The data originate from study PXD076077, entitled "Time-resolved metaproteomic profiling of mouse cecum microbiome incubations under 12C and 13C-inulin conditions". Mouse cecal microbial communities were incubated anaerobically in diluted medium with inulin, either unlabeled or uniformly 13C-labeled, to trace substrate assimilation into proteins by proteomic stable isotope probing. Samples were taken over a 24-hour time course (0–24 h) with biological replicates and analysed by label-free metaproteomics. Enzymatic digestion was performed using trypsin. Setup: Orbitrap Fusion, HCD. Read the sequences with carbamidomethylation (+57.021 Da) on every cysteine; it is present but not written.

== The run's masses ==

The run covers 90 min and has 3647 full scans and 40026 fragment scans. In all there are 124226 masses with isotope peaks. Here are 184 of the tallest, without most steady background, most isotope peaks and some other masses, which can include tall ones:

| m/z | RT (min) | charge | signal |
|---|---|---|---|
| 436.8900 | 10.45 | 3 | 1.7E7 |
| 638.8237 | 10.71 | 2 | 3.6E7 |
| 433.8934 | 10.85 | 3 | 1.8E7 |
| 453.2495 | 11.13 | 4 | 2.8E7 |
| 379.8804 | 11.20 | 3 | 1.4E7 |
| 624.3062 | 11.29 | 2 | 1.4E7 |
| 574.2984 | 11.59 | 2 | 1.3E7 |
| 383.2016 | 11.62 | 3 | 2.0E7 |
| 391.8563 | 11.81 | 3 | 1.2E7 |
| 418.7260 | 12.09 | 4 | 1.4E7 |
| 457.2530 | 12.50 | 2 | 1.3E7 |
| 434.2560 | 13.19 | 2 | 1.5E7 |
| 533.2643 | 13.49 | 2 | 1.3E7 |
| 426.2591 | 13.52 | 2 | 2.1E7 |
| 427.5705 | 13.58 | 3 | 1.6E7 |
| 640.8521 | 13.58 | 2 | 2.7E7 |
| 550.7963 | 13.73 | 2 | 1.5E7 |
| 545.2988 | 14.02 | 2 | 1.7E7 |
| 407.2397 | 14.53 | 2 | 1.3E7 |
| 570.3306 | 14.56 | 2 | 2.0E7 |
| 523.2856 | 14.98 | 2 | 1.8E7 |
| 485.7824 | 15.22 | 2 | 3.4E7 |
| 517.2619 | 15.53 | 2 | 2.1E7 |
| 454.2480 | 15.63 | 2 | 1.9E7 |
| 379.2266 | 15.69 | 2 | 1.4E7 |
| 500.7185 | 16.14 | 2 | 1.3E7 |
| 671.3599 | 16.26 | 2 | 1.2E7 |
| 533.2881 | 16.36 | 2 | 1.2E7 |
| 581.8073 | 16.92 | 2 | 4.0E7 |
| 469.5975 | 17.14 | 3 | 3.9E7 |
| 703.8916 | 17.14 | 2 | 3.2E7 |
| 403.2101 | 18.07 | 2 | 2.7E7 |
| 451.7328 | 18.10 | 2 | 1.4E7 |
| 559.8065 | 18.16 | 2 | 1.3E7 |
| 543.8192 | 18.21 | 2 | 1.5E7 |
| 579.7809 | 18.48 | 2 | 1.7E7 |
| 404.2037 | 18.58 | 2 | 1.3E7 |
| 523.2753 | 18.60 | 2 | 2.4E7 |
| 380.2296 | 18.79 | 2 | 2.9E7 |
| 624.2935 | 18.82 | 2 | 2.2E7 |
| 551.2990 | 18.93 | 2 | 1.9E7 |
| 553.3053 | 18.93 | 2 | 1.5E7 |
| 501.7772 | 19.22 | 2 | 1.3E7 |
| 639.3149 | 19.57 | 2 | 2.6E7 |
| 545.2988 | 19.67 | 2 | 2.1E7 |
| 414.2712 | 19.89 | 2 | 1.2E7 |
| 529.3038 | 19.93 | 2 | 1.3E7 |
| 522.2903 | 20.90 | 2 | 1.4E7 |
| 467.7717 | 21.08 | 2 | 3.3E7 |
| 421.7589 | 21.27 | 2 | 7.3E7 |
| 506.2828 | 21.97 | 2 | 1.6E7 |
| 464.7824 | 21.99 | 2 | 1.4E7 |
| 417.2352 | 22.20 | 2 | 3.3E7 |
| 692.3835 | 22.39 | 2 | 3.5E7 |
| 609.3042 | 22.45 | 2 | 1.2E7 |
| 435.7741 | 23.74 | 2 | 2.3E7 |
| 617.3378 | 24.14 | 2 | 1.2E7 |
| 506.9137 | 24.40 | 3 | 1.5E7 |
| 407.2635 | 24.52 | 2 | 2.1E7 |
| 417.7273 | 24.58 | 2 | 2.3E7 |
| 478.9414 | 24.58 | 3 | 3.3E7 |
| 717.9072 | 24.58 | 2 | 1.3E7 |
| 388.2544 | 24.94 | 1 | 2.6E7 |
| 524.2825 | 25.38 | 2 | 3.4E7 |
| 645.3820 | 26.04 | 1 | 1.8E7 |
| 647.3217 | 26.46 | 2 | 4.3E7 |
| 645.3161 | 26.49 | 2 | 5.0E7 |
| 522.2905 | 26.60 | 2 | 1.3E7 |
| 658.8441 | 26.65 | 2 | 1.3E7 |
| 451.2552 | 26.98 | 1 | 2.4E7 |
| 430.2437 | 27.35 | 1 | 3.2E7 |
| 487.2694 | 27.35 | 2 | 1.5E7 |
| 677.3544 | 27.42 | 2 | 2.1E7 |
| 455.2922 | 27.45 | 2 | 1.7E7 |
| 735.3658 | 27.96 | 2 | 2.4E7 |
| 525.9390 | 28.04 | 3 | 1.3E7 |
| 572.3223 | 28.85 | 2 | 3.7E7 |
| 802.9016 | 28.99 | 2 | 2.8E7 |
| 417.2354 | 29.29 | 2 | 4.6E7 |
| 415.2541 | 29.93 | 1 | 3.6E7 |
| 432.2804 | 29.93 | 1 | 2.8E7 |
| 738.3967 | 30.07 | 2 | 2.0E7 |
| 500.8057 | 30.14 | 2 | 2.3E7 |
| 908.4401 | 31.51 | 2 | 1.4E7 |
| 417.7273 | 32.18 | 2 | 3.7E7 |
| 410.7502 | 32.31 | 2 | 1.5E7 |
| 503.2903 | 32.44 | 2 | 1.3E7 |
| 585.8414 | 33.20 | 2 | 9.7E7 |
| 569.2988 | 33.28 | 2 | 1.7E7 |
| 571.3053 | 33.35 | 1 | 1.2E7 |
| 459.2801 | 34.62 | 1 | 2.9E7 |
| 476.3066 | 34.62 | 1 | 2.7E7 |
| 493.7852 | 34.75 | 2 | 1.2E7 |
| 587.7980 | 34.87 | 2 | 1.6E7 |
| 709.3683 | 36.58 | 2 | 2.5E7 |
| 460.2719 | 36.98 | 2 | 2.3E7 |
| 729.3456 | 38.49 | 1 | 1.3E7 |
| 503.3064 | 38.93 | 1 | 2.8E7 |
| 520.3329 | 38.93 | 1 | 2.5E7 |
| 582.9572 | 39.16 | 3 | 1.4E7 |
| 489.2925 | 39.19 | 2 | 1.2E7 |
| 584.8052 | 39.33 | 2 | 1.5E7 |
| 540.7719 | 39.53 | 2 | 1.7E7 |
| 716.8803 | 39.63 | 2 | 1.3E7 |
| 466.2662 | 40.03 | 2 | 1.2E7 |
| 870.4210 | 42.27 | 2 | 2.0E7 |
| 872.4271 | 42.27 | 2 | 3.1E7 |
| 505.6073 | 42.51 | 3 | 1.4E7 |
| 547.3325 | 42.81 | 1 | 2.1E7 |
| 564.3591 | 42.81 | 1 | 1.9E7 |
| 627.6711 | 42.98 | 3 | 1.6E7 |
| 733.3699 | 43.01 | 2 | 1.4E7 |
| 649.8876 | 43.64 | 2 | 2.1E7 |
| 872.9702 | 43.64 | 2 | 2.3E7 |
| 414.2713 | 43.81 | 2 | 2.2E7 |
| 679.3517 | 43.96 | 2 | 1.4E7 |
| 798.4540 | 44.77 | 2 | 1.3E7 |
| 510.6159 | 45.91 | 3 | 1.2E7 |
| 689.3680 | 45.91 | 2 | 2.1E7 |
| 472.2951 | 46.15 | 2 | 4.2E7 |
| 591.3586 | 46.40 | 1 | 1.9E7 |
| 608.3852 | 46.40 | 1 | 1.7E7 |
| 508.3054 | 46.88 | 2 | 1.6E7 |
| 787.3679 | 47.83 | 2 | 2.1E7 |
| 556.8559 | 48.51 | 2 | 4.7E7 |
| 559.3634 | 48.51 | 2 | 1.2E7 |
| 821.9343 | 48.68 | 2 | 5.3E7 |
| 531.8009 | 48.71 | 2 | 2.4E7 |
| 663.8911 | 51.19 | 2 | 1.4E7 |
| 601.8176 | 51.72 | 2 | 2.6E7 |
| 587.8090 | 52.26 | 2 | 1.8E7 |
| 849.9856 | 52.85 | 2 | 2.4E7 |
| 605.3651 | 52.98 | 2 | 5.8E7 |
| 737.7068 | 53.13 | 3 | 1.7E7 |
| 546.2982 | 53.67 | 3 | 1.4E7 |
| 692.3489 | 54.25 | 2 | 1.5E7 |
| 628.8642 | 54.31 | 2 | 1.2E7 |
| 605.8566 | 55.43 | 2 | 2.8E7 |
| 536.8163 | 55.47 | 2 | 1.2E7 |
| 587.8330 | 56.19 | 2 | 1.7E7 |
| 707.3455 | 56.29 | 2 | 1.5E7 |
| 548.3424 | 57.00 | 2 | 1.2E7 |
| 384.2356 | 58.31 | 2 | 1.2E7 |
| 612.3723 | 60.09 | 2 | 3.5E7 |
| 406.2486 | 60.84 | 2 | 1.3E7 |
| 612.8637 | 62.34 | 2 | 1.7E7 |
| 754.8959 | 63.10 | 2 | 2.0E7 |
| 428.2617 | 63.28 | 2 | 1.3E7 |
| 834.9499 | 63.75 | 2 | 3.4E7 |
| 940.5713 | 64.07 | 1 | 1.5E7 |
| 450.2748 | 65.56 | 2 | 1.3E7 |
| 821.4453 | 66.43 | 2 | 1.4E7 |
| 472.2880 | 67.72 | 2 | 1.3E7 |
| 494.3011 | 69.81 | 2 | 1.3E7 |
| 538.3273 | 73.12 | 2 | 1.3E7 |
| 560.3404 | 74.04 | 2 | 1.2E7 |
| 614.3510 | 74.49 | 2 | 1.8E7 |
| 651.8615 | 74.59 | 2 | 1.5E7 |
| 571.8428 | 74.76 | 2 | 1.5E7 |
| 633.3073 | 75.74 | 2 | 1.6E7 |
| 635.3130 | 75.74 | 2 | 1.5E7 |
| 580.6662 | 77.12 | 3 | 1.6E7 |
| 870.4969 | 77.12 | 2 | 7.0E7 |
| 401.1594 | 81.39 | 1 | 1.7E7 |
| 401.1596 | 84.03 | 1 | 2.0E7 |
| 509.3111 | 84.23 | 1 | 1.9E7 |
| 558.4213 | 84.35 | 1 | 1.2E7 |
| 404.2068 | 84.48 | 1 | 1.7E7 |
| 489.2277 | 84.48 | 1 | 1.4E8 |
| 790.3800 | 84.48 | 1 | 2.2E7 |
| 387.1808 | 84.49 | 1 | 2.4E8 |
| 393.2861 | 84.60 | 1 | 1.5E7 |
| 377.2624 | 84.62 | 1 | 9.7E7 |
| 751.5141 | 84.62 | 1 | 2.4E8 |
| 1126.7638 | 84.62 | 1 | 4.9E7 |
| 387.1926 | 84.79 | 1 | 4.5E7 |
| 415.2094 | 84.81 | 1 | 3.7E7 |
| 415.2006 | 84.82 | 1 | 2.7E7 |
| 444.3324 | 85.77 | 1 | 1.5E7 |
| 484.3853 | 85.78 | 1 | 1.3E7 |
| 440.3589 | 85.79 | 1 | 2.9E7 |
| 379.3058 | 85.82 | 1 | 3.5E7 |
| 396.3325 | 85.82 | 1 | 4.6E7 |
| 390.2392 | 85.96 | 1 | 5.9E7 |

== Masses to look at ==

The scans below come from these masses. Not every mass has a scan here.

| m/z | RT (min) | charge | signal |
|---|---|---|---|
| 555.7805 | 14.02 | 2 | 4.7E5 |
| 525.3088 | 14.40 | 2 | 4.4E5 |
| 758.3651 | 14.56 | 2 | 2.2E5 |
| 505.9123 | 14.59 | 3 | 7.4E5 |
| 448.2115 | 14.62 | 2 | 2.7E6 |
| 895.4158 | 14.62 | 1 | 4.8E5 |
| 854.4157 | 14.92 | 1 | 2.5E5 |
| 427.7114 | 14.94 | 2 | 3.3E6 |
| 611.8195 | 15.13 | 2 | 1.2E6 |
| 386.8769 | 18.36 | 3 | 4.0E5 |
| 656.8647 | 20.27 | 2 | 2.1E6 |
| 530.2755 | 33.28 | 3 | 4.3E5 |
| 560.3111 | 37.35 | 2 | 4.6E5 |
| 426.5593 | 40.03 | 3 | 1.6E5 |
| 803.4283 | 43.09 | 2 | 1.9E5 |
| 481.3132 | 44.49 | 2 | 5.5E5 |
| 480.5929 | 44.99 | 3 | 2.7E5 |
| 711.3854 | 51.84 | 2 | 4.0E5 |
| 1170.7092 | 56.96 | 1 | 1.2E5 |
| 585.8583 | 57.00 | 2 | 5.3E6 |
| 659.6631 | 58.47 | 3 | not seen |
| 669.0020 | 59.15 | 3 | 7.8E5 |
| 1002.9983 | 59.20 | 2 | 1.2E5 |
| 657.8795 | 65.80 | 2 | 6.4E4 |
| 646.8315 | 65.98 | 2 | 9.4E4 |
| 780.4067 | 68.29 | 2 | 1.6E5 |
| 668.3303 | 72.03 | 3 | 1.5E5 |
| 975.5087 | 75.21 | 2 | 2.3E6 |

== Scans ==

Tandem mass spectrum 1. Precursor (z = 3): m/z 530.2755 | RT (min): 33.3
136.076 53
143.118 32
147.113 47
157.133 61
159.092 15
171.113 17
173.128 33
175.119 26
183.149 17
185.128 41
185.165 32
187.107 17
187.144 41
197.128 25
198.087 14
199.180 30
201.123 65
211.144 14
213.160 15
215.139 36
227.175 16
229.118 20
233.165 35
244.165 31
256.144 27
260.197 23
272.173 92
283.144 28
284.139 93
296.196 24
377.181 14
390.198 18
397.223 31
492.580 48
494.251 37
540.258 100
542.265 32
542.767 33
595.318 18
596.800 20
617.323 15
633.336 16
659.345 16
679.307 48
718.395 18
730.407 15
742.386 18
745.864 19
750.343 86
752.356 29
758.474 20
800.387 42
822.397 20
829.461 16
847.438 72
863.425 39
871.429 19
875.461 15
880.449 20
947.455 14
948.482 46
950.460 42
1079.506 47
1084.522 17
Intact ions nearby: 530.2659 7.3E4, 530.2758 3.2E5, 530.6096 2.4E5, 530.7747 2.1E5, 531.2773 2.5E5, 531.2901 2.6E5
ID: IPWIPASAHEENPK
Match confidence: probable, 90%
Fragment matches:
  147.113 y1
  159.092 imm W
  183.149 a2
  211.144 b2
  244.165 y2
  377.181 y6++
  397.223 b3
  492.580 y13+++
  540.258 y10++
  596.800 y11++
  1079.506 y10

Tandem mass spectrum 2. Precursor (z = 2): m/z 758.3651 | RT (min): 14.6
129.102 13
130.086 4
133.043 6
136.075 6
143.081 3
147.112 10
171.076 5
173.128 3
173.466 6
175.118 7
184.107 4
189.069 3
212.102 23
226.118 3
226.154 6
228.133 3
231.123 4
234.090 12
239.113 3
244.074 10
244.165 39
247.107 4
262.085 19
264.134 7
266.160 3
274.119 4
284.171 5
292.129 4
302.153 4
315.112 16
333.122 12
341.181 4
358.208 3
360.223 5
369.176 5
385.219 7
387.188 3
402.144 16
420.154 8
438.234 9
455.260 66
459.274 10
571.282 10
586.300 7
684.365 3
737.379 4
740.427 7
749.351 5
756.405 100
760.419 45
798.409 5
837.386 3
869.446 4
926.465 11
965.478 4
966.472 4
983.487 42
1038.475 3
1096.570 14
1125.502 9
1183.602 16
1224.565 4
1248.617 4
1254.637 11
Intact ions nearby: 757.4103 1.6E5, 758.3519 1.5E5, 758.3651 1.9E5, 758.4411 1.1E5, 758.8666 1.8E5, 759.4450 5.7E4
ID: CTASLGGANLGETHK
Match confidence: confident, 99%
Fragment matches:
  129.102 y1-H2O
  130.086 y1-NH3
  133.043 a1
  147.112 y1
  228.133 internal LGG
  234.090 a2
  244.074 b2-H2O
  262.085 b2
  266.160 y2-H2O
  284.171 y2
  315.112 b3-H2O
  333.122 b3
  385.219 y3
  402.144 b4-H2O
  420.154 b4
  571.282 y5
  684.365 y6
  749.351 prec-H2O++
  798.409 y7
  869.446 y8
  926.465 y9
  965.478 y10-H2O
  983.487 y10
  1096.570 y11
  1183.602 y12
  1254.637 y13

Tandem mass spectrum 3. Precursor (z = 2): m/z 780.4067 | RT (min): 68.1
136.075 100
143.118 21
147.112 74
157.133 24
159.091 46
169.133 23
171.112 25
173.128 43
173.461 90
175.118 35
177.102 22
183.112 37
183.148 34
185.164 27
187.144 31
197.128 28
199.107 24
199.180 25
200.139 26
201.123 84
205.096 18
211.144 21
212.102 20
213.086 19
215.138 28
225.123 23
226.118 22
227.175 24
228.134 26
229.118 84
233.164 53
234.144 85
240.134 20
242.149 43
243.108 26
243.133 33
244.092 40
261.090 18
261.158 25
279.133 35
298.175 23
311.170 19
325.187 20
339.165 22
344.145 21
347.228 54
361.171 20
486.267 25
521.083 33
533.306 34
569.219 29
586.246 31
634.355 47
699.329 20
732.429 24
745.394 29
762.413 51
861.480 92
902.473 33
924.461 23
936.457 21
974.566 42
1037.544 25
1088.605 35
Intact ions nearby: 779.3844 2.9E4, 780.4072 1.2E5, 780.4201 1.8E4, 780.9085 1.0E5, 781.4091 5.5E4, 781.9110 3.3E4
ID: LDDQNLVQTWLSK
Match confidence: confident, 99%
Fragment matches:
  147.112 y1
  159.091 imm W
  201.123 a2
  229.118 b2
  234.144 y2
  344.145 b3
  347.228 y3
  533.306 y4
  569.219 b5-NH3
  586.246 b5
  634.355 y5
  699.329 b6
  762.413 y6
  861.480 y7
  974.566 y8
  1088.605 y9

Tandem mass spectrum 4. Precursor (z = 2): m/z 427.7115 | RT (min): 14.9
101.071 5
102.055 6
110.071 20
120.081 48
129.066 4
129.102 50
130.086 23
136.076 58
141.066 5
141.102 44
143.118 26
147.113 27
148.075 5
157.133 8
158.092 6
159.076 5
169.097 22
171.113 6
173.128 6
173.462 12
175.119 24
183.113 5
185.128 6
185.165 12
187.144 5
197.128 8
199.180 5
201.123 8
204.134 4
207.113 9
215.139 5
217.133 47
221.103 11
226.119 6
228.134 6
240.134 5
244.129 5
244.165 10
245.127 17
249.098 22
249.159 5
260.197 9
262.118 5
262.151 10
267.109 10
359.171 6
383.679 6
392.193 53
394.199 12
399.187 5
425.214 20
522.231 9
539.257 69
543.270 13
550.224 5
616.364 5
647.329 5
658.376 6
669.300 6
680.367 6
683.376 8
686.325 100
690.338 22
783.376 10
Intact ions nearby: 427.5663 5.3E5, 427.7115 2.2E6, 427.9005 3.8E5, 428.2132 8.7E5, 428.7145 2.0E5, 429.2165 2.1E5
ID: APFNYSR
Match confidence: confident, 99%
Fragment matches:
  120.081 imm F
  136.076 imm Y
  141.102 a2
  158.092 y1-NH3
  169.097 b2
  175.119 y1
  245.127 y2-NH3
  262.118 internal FN
  262.151 y2
  359.171 internal PFN
  383.679 y6-NH3++
  392.193 y6++
  425.214 y3
  522.231 y4-NH3
  539.257 y4
  669.300 y5-NH3
  686.325 y5
  783.376 y6

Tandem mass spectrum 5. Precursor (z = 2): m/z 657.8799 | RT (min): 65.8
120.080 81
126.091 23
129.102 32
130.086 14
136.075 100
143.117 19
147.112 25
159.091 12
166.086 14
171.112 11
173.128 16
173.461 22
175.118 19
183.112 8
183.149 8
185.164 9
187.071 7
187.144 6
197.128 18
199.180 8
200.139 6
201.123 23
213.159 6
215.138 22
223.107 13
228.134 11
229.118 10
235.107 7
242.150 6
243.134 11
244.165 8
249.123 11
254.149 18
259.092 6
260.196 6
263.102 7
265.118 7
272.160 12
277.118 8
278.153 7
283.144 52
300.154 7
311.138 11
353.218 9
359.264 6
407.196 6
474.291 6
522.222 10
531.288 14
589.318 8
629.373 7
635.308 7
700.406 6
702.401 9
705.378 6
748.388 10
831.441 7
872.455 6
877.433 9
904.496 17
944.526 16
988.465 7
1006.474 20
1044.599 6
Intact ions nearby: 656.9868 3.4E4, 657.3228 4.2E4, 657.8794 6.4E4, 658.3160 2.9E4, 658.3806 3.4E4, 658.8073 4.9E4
ID: GLTVLELN[Deamidated]DLVK
Match confidence: confident, 98%
Fragment matches:
  129.102 y1-H2O
  130.086 y1-NH3
  143.117 a2
  147.112 y1
  171.112 b2
  244.165 a3
  254.149 b3-H2O
  272.160 b3
  353.218 b4-H2O
  359.264 y3
  474.291 y4
  589.318 y5
  629.373 y11++
  702.401 y6
  831.441 y7
  944.526 y8

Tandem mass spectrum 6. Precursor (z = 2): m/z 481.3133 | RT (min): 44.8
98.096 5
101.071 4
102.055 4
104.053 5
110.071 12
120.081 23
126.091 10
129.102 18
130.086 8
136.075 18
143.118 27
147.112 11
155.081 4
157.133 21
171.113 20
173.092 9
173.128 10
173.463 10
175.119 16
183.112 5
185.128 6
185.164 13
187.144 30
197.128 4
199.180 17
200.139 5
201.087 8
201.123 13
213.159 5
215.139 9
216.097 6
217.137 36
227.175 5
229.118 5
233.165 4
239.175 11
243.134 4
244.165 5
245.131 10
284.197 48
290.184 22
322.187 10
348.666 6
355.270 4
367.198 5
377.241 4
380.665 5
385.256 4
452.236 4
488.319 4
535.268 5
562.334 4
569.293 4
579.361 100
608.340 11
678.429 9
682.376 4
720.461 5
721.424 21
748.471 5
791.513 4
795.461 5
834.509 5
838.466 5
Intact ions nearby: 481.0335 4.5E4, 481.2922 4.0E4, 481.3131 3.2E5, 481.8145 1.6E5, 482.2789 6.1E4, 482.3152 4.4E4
ID: GILVPPPLR
Match confidence: confident, 98%
Fragment matches:
  143.118 a2
  171.113 b2
  175.119 y1
  284.197 b3
  290.184 y5++
  385.256 y3
  562.334 y5-NH3
  579.361 y5
  678.429 y6
  791.513 y7

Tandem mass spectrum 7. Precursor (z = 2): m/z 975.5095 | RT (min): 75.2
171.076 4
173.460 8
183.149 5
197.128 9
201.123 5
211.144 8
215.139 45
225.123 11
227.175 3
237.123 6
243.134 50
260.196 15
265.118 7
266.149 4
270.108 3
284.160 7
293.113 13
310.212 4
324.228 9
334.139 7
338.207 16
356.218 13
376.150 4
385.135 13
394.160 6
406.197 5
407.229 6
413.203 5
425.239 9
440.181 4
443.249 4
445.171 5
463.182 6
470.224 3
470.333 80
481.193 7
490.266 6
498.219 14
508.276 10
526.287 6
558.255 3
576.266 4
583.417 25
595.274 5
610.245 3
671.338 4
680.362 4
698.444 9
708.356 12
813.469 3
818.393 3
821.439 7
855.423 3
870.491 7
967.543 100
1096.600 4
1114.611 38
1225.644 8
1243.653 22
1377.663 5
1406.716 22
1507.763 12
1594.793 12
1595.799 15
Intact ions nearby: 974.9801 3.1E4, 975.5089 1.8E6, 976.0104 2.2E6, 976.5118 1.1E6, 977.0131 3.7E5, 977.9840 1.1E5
ID: ELLSTYEFPGDDIPIIK
Match confidence: confident, 99%
Fragment matches:
  183.149 internal IP-CO
  201.123 internal LS
  211.144 internal IP
  215.139 a2
  225.123 b2-H2O
  227.175 internal LL
  237.123 internal TY-CO
  243.134 b2
  260.196 y2
  265.118 internal TY
  270.108 internal PGD
  293.113 internal YE
  324.228 internal IPI
  338.207 b3-H2O
  356.218 b3
  376.150 internal TYE-H2O
  385.135 internal PGDD
  394.160 internal TYE
  425.239 b4-H2O
  440.181 internal YEF
  443.249 b4
  470.333 y4
  481.193 internal STYE
  498.219 internal PGDDI
  526.287 b5-H2O
  583.417 y5
  595.274 internal PGDDIP
  698.444 y6
  813.469 y7
  818.393 b7-H2O
  870.491 y8
  967.543 y9
  1096.600 y10-H2O
  1114.611 y10
  1225.644 y11-H2O
  1243.653 y11
  1406.716 y12
  1507.763 y13
  1594.793 y14
  1595.799 y14 13C

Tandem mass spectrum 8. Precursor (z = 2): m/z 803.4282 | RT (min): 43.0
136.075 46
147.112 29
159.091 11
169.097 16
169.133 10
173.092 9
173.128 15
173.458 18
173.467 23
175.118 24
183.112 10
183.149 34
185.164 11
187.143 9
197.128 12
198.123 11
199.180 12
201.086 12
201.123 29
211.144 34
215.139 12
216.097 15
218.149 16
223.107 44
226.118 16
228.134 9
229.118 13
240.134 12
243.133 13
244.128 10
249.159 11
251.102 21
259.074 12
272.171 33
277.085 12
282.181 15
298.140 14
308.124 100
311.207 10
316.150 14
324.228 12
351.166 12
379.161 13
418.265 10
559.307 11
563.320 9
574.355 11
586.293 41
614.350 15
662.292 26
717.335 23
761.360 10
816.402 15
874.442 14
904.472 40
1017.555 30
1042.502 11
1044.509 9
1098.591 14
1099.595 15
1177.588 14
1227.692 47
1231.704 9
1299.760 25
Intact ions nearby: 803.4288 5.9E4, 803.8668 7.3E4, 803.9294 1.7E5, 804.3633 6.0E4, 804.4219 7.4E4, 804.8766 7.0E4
ID: unknown

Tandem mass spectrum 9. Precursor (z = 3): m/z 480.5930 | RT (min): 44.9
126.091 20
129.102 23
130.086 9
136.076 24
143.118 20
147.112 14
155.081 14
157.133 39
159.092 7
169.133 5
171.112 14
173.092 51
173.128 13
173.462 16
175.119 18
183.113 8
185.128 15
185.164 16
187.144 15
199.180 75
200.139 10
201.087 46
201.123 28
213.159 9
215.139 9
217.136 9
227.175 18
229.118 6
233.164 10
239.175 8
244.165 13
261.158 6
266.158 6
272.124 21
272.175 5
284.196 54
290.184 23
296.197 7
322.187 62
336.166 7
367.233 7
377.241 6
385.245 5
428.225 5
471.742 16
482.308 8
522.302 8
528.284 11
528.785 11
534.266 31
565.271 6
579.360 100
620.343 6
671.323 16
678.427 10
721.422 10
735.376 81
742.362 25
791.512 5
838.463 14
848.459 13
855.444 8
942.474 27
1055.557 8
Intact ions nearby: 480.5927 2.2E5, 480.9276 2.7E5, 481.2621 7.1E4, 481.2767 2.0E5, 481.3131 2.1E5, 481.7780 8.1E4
ID: AEAIISIAHPDFR
Match confidence: confident, 98%
Fragment matches:
  173.092 a2
  175.119 y1
  201.087 b2
  272.124 b3
  322.187 y2
  336.166 y5++
  385.245 internal AIIS
  428.225 y7++
  471.742 y8++
  528.284 y9++
  528.785 y9++ 13C
  534.266 y4
  620.343 y11++
  671.323 y5
  742.362 y6
  855.444 y7
  942.474 y8
  1055.557 y9

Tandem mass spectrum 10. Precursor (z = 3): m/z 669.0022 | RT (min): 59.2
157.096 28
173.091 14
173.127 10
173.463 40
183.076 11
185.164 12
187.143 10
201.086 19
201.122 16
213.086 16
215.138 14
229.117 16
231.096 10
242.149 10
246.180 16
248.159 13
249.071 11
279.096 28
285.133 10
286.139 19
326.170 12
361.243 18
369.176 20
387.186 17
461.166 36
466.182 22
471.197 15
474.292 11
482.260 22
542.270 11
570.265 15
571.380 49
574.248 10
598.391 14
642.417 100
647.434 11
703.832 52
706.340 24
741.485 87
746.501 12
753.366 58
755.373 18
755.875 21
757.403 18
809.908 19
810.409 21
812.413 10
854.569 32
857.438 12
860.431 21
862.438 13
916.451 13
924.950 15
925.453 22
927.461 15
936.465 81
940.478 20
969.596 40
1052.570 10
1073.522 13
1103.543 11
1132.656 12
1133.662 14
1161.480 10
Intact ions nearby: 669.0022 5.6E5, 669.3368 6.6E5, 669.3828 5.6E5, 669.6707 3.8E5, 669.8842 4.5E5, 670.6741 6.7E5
ID: GVETLVGEFHPYSDEVVK
Match confidence: confident, 99%
Fragment matches:
  157.096 b2
  173.127 y3++
  246.180 y2
  286.139 b3
  369.176 b4-H2O
  387.186 b4
  471.197 internal GEFH
  474.292 y4
  482.260 b5-H2O
  703.832 y12++
  753.366 y13++
  809.908 y14++
  810.409 y14++ 13C
  860.431 y15++
  924.950 y16++
  925.453 y16++ 13C
  936.465 y8
  1073.522 y9

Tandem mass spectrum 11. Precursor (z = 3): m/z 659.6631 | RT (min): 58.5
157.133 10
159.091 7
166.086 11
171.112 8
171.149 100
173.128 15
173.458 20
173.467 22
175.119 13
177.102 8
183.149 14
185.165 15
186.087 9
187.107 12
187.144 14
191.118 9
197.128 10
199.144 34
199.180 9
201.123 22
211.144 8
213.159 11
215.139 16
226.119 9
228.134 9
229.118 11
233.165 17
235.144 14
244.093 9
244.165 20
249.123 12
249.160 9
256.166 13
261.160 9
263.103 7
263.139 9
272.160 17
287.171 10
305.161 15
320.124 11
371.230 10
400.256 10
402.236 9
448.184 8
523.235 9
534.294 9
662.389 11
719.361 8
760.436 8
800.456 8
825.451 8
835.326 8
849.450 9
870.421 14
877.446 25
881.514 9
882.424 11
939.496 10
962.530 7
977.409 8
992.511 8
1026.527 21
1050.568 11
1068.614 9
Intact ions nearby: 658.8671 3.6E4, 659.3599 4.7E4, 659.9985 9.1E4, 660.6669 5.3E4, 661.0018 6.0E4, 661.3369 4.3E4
ID: unidentified

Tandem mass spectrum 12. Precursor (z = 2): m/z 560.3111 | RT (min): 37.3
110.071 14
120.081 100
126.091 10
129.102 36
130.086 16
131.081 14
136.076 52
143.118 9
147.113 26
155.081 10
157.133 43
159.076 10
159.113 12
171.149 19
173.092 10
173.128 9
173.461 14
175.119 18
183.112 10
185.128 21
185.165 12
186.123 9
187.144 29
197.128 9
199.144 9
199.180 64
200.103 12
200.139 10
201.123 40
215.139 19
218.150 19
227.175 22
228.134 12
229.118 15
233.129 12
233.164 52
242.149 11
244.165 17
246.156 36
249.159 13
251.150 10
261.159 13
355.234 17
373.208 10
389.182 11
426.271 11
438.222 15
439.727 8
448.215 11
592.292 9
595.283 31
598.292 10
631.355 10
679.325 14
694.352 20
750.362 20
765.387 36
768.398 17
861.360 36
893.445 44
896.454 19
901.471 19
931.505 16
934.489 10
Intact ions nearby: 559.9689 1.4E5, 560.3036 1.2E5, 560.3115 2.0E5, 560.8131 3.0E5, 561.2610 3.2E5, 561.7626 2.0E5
ID: LIQAVFSDAR
Match confidence: confident, 99%
Fragment matches:
  120.081 imm F
  175.119 y1
  199.180 a2
  227.175 b2
  246.156 y2
  355.234 b3
  426.271 b4
  438.222 y8-H2O++
  448.215 y4
  595.283 y5
  694.352 y6
  765.387 y7
  893.445 y8

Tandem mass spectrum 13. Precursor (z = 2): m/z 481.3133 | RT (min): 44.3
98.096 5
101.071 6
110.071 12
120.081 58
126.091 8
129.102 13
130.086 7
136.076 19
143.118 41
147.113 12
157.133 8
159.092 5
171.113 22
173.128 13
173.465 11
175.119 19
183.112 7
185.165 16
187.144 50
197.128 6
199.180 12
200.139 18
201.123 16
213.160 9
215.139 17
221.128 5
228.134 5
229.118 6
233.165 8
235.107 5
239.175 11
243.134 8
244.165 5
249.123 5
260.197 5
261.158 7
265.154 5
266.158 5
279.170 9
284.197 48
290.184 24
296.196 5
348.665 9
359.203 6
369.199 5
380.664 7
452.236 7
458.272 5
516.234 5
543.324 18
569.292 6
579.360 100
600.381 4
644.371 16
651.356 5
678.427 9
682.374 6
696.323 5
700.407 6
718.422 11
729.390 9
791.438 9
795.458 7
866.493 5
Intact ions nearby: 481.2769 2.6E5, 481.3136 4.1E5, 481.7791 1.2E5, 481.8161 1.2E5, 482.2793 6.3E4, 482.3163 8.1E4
Same precursor as scan 6 and at about the same time. Shared peaks include that scan's b2, b3, y1, y5, y5++ and y6.
ID: GILVPPPLR
Match confidence: probable, 90%
Fragment matches:
  143.118 a2
  171.113 b2
  175.119 y1
  284.197 b3
  290.184 y5++
  579.360 y5
  678.427 y6

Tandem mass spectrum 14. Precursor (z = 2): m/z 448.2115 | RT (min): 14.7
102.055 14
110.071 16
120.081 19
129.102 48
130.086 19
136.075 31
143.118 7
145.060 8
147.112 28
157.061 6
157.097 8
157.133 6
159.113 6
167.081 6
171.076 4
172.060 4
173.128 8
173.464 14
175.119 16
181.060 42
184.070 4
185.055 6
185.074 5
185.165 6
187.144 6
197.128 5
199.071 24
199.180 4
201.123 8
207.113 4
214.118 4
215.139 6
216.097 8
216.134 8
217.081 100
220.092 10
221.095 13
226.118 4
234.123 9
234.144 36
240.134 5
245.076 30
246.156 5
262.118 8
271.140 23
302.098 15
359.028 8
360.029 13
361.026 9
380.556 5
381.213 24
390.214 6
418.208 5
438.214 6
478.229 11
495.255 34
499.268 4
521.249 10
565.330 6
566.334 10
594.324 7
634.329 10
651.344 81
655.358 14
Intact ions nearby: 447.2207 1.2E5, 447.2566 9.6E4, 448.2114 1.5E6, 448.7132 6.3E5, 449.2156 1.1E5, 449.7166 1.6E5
ID: DEGVNFSK
Match confidence: confident, 99%
Fragment matches:
  102.055 imm E
  120.081 imm F
  129.102 y1-H2O
  130.086 y1-NH3
  147.112 y1
  157.097 internal GV
  214.118 internal VN
  216.134 y2-H2O
  217.081 a2
  234.123 internal NF-CO
  234.144 y2
  245.076 b2
  262.118 internal NF
  271.140 internal GVN
  302.098 b3
  381.213 y3
  418.208 internal GVNF
  478.229 y4-NH3
  495.255 y4
  594.324 y5
  651.344 y6

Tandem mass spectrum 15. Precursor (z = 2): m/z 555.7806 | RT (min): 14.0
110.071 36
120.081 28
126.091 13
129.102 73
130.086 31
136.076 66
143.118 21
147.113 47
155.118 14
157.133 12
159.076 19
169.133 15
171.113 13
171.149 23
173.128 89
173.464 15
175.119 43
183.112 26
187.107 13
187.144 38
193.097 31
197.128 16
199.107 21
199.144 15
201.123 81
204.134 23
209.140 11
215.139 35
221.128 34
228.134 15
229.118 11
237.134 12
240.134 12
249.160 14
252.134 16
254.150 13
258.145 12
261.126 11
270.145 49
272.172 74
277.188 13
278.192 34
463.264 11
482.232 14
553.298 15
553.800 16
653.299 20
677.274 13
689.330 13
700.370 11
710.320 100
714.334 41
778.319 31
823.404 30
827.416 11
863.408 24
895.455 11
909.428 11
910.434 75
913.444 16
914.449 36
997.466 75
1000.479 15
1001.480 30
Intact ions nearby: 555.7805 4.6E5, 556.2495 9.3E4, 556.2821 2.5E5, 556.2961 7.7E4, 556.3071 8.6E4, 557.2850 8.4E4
ID: ISSLGNNSYR
Match confidence: confident, 99%
Fragment matches:
  136.076 imm Y
  173.128 a2
  175.119 y1
  183.112 b2-H2O
  201.123 b2
  240.134 internal SLG-H2O
  258.145 internal SLG
  270.145 b3-H2O
  653.299 y5
  710.320 y6
  823.404 y7
  910.434 y8
  997.466 y9

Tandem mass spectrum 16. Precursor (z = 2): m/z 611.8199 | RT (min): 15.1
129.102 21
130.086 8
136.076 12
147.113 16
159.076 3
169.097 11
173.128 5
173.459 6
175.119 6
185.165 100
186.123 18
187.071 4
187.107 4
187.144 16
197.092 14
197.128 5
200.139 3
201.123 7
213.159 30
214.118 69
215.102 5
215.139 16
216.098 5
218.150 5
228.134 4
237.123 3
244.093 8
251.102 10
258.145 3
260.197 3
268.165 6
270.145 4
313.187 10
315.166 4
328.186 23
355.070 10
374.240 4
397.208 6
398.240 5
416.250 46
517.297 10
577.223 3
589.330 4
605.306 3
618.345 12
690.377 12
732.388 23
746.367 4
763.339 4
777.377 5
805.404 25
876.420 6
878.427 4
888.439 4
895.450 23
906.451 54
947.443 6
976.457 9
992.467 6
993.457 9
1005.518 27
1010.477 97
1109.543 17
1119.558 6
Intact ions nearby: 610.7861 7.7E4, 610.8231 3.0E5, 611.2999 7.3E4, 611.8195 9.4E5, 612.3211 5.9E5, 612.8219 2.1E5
ID: IVDYNTTPTAK
Match confidence: confident, 99%
Fragment matches:
  129.102 y1-H2O
  130.086 y1-NH3
  136.076 imm Y
  147.113 y1
  185.165 a2
  187.107 internal VD-CO
  200.139 y2-H2O
  201.123 y2-NH3
  213.159 b2
  215.102 internal VD
  216.098 internal NT
  218.150 y2
  270.145 internal PTA
  328.186 b3
  398.240 y4-H2O
  416.250 y4
  517.297 y5
  618.345 y6
  732.388 y7
  878.427 y8-NH3
  895.450 y8
  992.467 y9-H2O
  993.457 y9-NH3
  1010.477 y9
  1109.543 y10

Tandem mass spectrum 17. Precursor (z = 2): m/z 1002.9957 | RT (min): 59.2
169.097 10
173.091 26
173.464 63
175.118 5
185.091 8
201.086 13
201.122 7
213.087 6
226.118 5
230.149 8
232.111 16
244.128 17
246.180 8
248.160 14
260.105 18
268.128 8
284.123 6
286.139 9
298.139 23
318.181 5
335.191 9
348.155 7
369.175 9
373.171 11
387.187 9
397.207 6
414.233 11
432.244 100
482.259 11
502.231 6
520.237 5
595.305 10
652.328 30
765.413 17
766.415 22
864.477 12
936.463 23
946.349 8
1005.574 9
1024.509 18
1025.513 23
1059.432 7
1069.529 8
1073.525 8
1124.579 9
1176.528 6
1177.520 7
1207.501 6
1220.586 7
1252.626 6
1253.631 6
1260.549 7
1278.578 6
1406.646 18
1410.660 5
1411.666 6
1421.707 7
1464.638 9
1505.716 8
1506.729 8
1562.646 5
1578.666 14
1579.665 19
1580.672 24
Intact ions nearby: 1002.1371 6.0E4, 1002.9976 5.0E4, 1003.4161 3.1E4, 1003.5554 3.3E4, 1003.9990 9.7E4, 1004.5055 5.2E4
The same neutral mass as scan 10, in a different charge state and at about the same time. The peaks in common include scan 10's b3, b4, y2, y8 and y9.
ID: GVETLVGEFHPYSDEVVK
Match confidence: probable, 90%
Fragment matches:
  246.180 y2
  268.128 b3-H2O
  286.139 b3
  369.175 b4-H2O
  387.187 b4
  482.259 b5-H2O
  936.463 y8
  1069.529 b10
  1073.525 y9
  1220.586 y10
  1406.646 y12
  1505.716 y13
  1506.729 y13 13C

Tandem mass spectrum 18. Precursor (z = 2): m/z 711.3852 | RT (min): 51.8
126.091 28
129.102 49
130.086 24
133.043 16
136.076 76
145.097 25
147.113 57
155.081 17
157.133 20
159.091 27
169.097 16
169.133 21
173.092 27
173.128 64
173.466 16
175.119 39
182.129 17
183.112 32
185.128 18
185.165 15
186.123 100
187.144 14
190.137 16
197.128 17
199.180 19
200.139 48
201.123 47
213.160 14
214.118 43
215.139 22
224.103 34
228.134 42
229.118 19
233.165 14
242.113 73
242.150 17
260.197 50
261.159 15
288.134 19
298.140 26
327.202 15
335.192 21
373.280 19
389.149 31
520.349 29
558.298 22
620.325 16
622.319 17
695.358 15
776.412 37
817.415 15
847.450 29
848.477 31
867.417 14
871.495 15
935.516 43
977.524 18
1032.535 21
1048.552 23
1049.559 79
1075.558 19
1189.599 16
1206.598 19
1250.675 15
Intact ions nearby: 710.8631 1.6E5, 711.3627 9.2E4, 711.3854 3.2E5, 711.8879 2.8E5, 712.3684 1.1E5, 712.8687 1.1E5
ID: ATSLNSNDVFILK
Match confidence: confident, 99%
Fragment matches:
  129.102 y1-H2O
  130.086 y1-NH3
  145.097 a2
  147.113 y1
  155.081 b2-H2O
  173.092 b2
  242.113 b3-H2O
  260.197 y2
  373.280 y3
  520.349 y4
  935.516 y8
  1032.535 y9-NH3
  1049.559 y9

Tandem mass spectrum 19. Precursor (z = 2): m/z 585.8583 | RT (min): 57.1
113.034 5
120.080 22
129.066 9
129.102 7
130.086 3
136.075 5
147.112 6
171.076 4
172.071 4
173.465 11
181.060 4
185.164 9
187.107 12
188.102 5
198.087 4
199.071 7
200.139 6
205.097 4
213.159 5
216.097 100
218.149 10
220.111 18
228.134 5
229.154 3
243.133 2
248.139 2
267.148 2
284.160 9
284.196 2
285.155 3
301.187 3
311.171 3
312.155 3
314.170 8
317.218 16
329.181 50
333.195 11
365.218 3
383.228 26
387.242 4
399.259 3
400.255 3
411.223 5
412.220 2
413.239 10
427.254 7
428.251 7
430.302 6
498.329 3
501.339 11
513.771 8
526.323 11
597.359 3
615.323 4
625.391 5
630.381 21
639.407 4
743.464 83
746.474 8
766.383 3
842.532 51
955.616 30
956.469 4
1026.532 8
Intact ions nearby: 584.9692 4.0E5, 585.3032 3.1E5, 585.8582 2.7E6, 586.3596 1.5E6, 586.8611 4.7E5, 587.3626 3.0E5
ID: TNLVLEAIVAK
Match confidence: confident, 99%
Fragment matches:
  129.102 y1-H2O
  130.086 y1-NH3
  147.112 y1
  185.164 internal LV-CO
  188.102 a2
  198.087 b2-H2O
  199.071 b2-NH3
  200.139 y2-H2O
  213.159 internal LV
  216.097 b2
  218.149 y2
  228.134 internal NL
  243.133 internal LE
  284.196 internal AIV
  301.187 a3
  311.171 b3-H2O
  312.155 b3-NH3
  314.170 internal LEA
  317.218 y3
  329.181 b3
  400.255 a4
  411.223 b4-NH3
  413.239 internal VLEA
  427.254 internal LEAI
  428.251 b4
  430.302 y4
  501.339 y5
  526.323 y10-H2O++
  630.381 y6
  743.464 y7
  842.532 y8
  955.616 y9

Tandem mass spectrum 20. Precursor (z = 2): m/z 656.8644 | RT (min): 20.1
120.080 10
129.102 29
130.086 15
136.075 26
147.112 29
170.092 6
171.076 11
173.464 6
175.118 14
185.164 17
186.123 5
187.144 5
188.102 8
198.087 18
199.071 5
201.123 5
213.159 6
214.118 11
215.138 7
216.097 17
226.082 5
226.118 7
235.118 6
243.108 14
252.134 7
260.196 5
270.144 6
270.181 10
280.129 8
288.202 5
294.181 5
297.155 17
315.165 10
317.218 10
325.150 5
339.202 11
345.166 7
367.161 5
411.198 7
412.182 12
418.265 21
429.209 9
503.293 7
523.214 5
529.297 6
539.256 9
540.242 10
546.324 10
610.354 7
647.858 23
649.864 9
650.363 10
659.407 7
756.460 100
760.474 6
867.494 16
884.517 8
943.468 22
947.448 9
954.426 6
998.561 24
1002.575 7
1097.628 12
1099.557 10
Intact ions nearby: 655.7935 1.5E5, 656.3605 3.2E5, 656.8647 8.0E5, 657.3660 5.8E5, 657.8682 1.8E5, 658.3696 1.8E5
ID: QSVNQPLQTGIK
Match confidence: confident, 99%
Fragment matches:
  129.102 y1-H2O
  130.086 y1-NH3
  147.112 y1
  186.123 internal VN-CO
  188.102 a2
  198.087 b2-H2O
  199.071 b2-NH3
  214.118 internal VN
  216.097 b2
  226.118 internal QP
  243.108 internal NQ
  260.196 y2
  297.155 b3-H2O
  315.165 b3
  317.218 y3
  339.202 internal QPL
  411.198 b4-H2O
  412.182 b4-NH3
  418.265 y4
  429.209 b4
  529.297 y5-NH3
  539.256 b5-H2O
  540.242 b5-NH3
  546.324 y5
  610.354 internal PLQTGI
  647.858 prec-H2O++
  659.407 y6
  756.460 y7
  867.494 y8-NH3
  884.517 y8
  998.561 y9
  1097.628 y10

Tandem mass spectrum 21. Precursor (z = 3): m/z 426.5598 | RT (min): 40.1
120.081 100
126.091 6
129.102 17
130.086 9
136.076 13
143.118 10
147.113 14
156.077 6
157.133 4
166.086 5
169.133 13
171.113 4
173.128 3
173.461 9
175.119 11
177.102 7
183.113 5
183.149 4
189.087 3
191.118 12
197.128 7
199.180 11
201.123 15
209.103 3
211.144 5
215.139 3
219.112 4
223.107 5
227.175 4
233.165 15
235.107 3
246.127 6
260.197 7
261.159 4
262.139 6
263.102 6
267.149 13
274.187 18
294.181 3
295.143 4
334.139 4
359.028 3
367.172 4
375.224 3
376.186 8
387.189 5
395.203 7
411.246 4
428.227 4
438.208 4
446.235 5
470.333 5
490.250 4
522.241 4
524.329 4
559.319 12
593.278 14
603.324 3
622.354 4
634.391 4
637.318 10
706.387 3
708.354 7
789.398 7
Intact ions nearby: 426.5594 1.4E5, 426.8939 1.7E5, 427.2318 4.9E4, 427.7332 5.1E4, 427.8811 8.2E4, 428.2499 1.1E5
ID: LFDIPVAGTHAH
Match confidence: likely, 75%
Could also be: another sequence or form - unlikely, 25%
Fragment matches:
  120.081 imm F
  156.077 y1
  209.103 y2-H2O
  233.165 a2
  261.159 b2
  367.172 internal AGTH
  376.186 b3
  395.203 y8++
  522.241 y5
  593.278 y6
  789.398 y8

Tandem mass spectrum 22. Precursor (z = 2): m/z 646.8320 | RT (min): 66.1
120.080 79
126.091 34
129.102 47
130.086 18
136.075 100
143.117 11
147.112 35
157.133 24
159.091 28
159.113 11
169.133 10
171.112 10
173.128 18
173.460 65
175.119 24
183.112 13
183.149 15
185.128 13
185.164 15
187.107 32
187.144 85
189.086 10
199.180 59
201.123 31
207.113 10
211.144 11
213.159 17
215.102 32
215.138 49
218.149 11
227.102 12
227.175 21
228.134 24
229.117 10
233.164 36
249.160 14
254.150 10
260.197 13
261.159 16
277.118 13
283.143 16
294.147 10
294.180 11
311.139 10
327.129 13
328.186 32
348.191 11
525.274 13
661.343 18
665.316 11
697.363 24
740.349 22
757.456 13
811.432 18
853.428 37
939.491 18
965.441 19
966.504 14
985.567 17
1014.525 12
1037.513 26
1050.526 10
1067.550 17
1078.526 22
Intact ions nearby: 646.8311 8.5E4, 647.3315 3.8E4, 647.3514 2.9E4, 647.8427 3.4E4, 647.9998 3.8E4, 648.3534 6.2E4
ID: TILNWLEEM[Oxidation]K
Match confidence: confident, 99%
Fragment matches:
  129.102 y1-H2O
  130.086 y1-NH3
  147.112 y1
  159.091 imm W
  187.144 a2
  215.138 b2
  277.118 y2-NH3
  294.147 y2
  665.316 y5
  965.441 y7
  1014.525 y8-CH4SO
  1078.526 y8

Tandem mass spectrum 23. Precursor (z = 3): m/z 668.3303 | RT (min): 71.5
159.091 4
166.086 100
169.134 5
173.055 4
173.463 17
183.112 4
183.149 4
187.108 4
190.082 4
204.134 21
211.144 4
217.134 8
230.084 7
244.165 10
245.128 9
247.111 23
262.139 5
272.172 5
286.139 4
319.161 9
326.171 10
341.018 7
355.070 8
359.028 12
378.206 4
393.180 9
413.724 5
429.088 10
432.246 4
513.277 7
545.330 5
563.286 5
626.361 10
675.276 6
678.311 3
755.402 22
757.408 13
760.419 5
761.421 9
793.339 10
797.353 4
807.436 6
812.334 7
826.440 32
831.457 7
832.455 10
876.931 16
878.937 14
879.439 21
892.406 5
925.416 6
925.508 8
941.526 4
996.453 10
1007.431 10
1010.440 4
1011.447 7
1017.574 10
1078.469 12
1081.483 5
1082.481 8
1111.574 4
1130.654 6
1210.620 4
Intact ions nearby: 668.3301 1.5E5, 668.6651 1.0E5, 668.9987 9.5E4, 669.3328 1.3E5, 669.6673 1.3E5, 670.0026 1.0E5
ID: RNELIEAVADVDDGIMDK
Match confidence: confident, 99%
Fragment matches:
  262.139 y2
  286.139 internal VAD
  378.206 b6++
  393.180 y3
  413.724 b7++
  513.277 b4
  563.286 y5
  626.361 b5
  678.311 y6
  755.402 b6
  793.339 y7
  826.440 b7
  892.406 y8
  925.508 b8
  1007.431 y9
  1078.469 y10
  1111.574 b10
Likely also present: VM[Oxidation]PFWEDHIAPDLLDGK/3 at m/z 666.99, with y2 204.134, b2 247.111, y3 319.161, y4 432.246, y5 545.330, y7 757.408, y9 941.526

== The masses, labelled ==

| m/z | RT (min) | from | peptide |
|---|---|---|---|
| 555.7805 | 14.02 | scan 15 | ISSLGNNSYR |
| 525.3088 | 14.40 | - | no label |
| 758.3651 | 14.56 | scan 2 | CTASLGGANLGETHK |
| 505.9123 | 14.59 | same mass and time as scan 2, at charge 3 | CTASLGGANLGETHK |
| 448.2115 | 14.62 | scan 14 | DEGVNFSK |
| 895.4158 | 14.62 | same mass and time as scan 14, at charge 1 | DEGVNFSK |
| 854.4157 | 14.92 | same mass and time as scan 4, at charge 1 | APFNYSR |
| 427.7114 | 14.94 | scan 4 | APFNYSR |
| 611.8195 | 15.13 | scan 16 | IVDYNTTPTAK |
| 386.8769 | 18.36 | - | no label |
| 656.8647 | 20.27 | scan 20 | QSVNQPLQTGIK |
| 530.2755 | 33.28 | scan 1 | IPWIPASAHEENPK |
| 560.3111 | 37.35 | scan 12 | LIQAVFSDAR |
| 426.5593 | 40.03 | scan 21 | LFDIPVAGTHAH (uncertain) |
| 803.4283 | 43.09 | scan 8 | no label |
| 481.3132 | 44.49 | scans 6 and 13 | GILVPPPLR |
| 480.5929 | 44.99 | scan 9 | AEAIISIAHPDFR |
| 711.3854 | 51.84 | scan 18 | ATSLNSNDVFILK |
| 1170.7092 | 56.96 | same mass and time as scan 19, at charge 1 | TNLVLEAIVAK |
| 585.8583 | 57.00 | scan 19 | TNLVLEAIVAK |
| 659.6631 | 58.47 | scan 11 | no label |
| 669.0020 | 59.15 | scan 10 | GVETLVGEFHPYSDEVVK |
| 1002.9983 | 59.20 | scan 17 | GVETLVGEFHPYSDEVVK |
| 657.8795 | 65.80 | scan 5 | GLTVLELN[Deamidated]DLVK |
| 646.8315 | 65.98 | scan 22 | TILNWLEEM[Oxidation]K |
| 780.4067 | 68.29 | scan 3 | LDDQNLVQTWLSK |
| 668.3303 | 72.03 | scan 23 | RNELIEAVADVDDGIMDK |
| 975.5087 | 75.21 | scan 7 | ELLSTYEFPGDDIPIIK |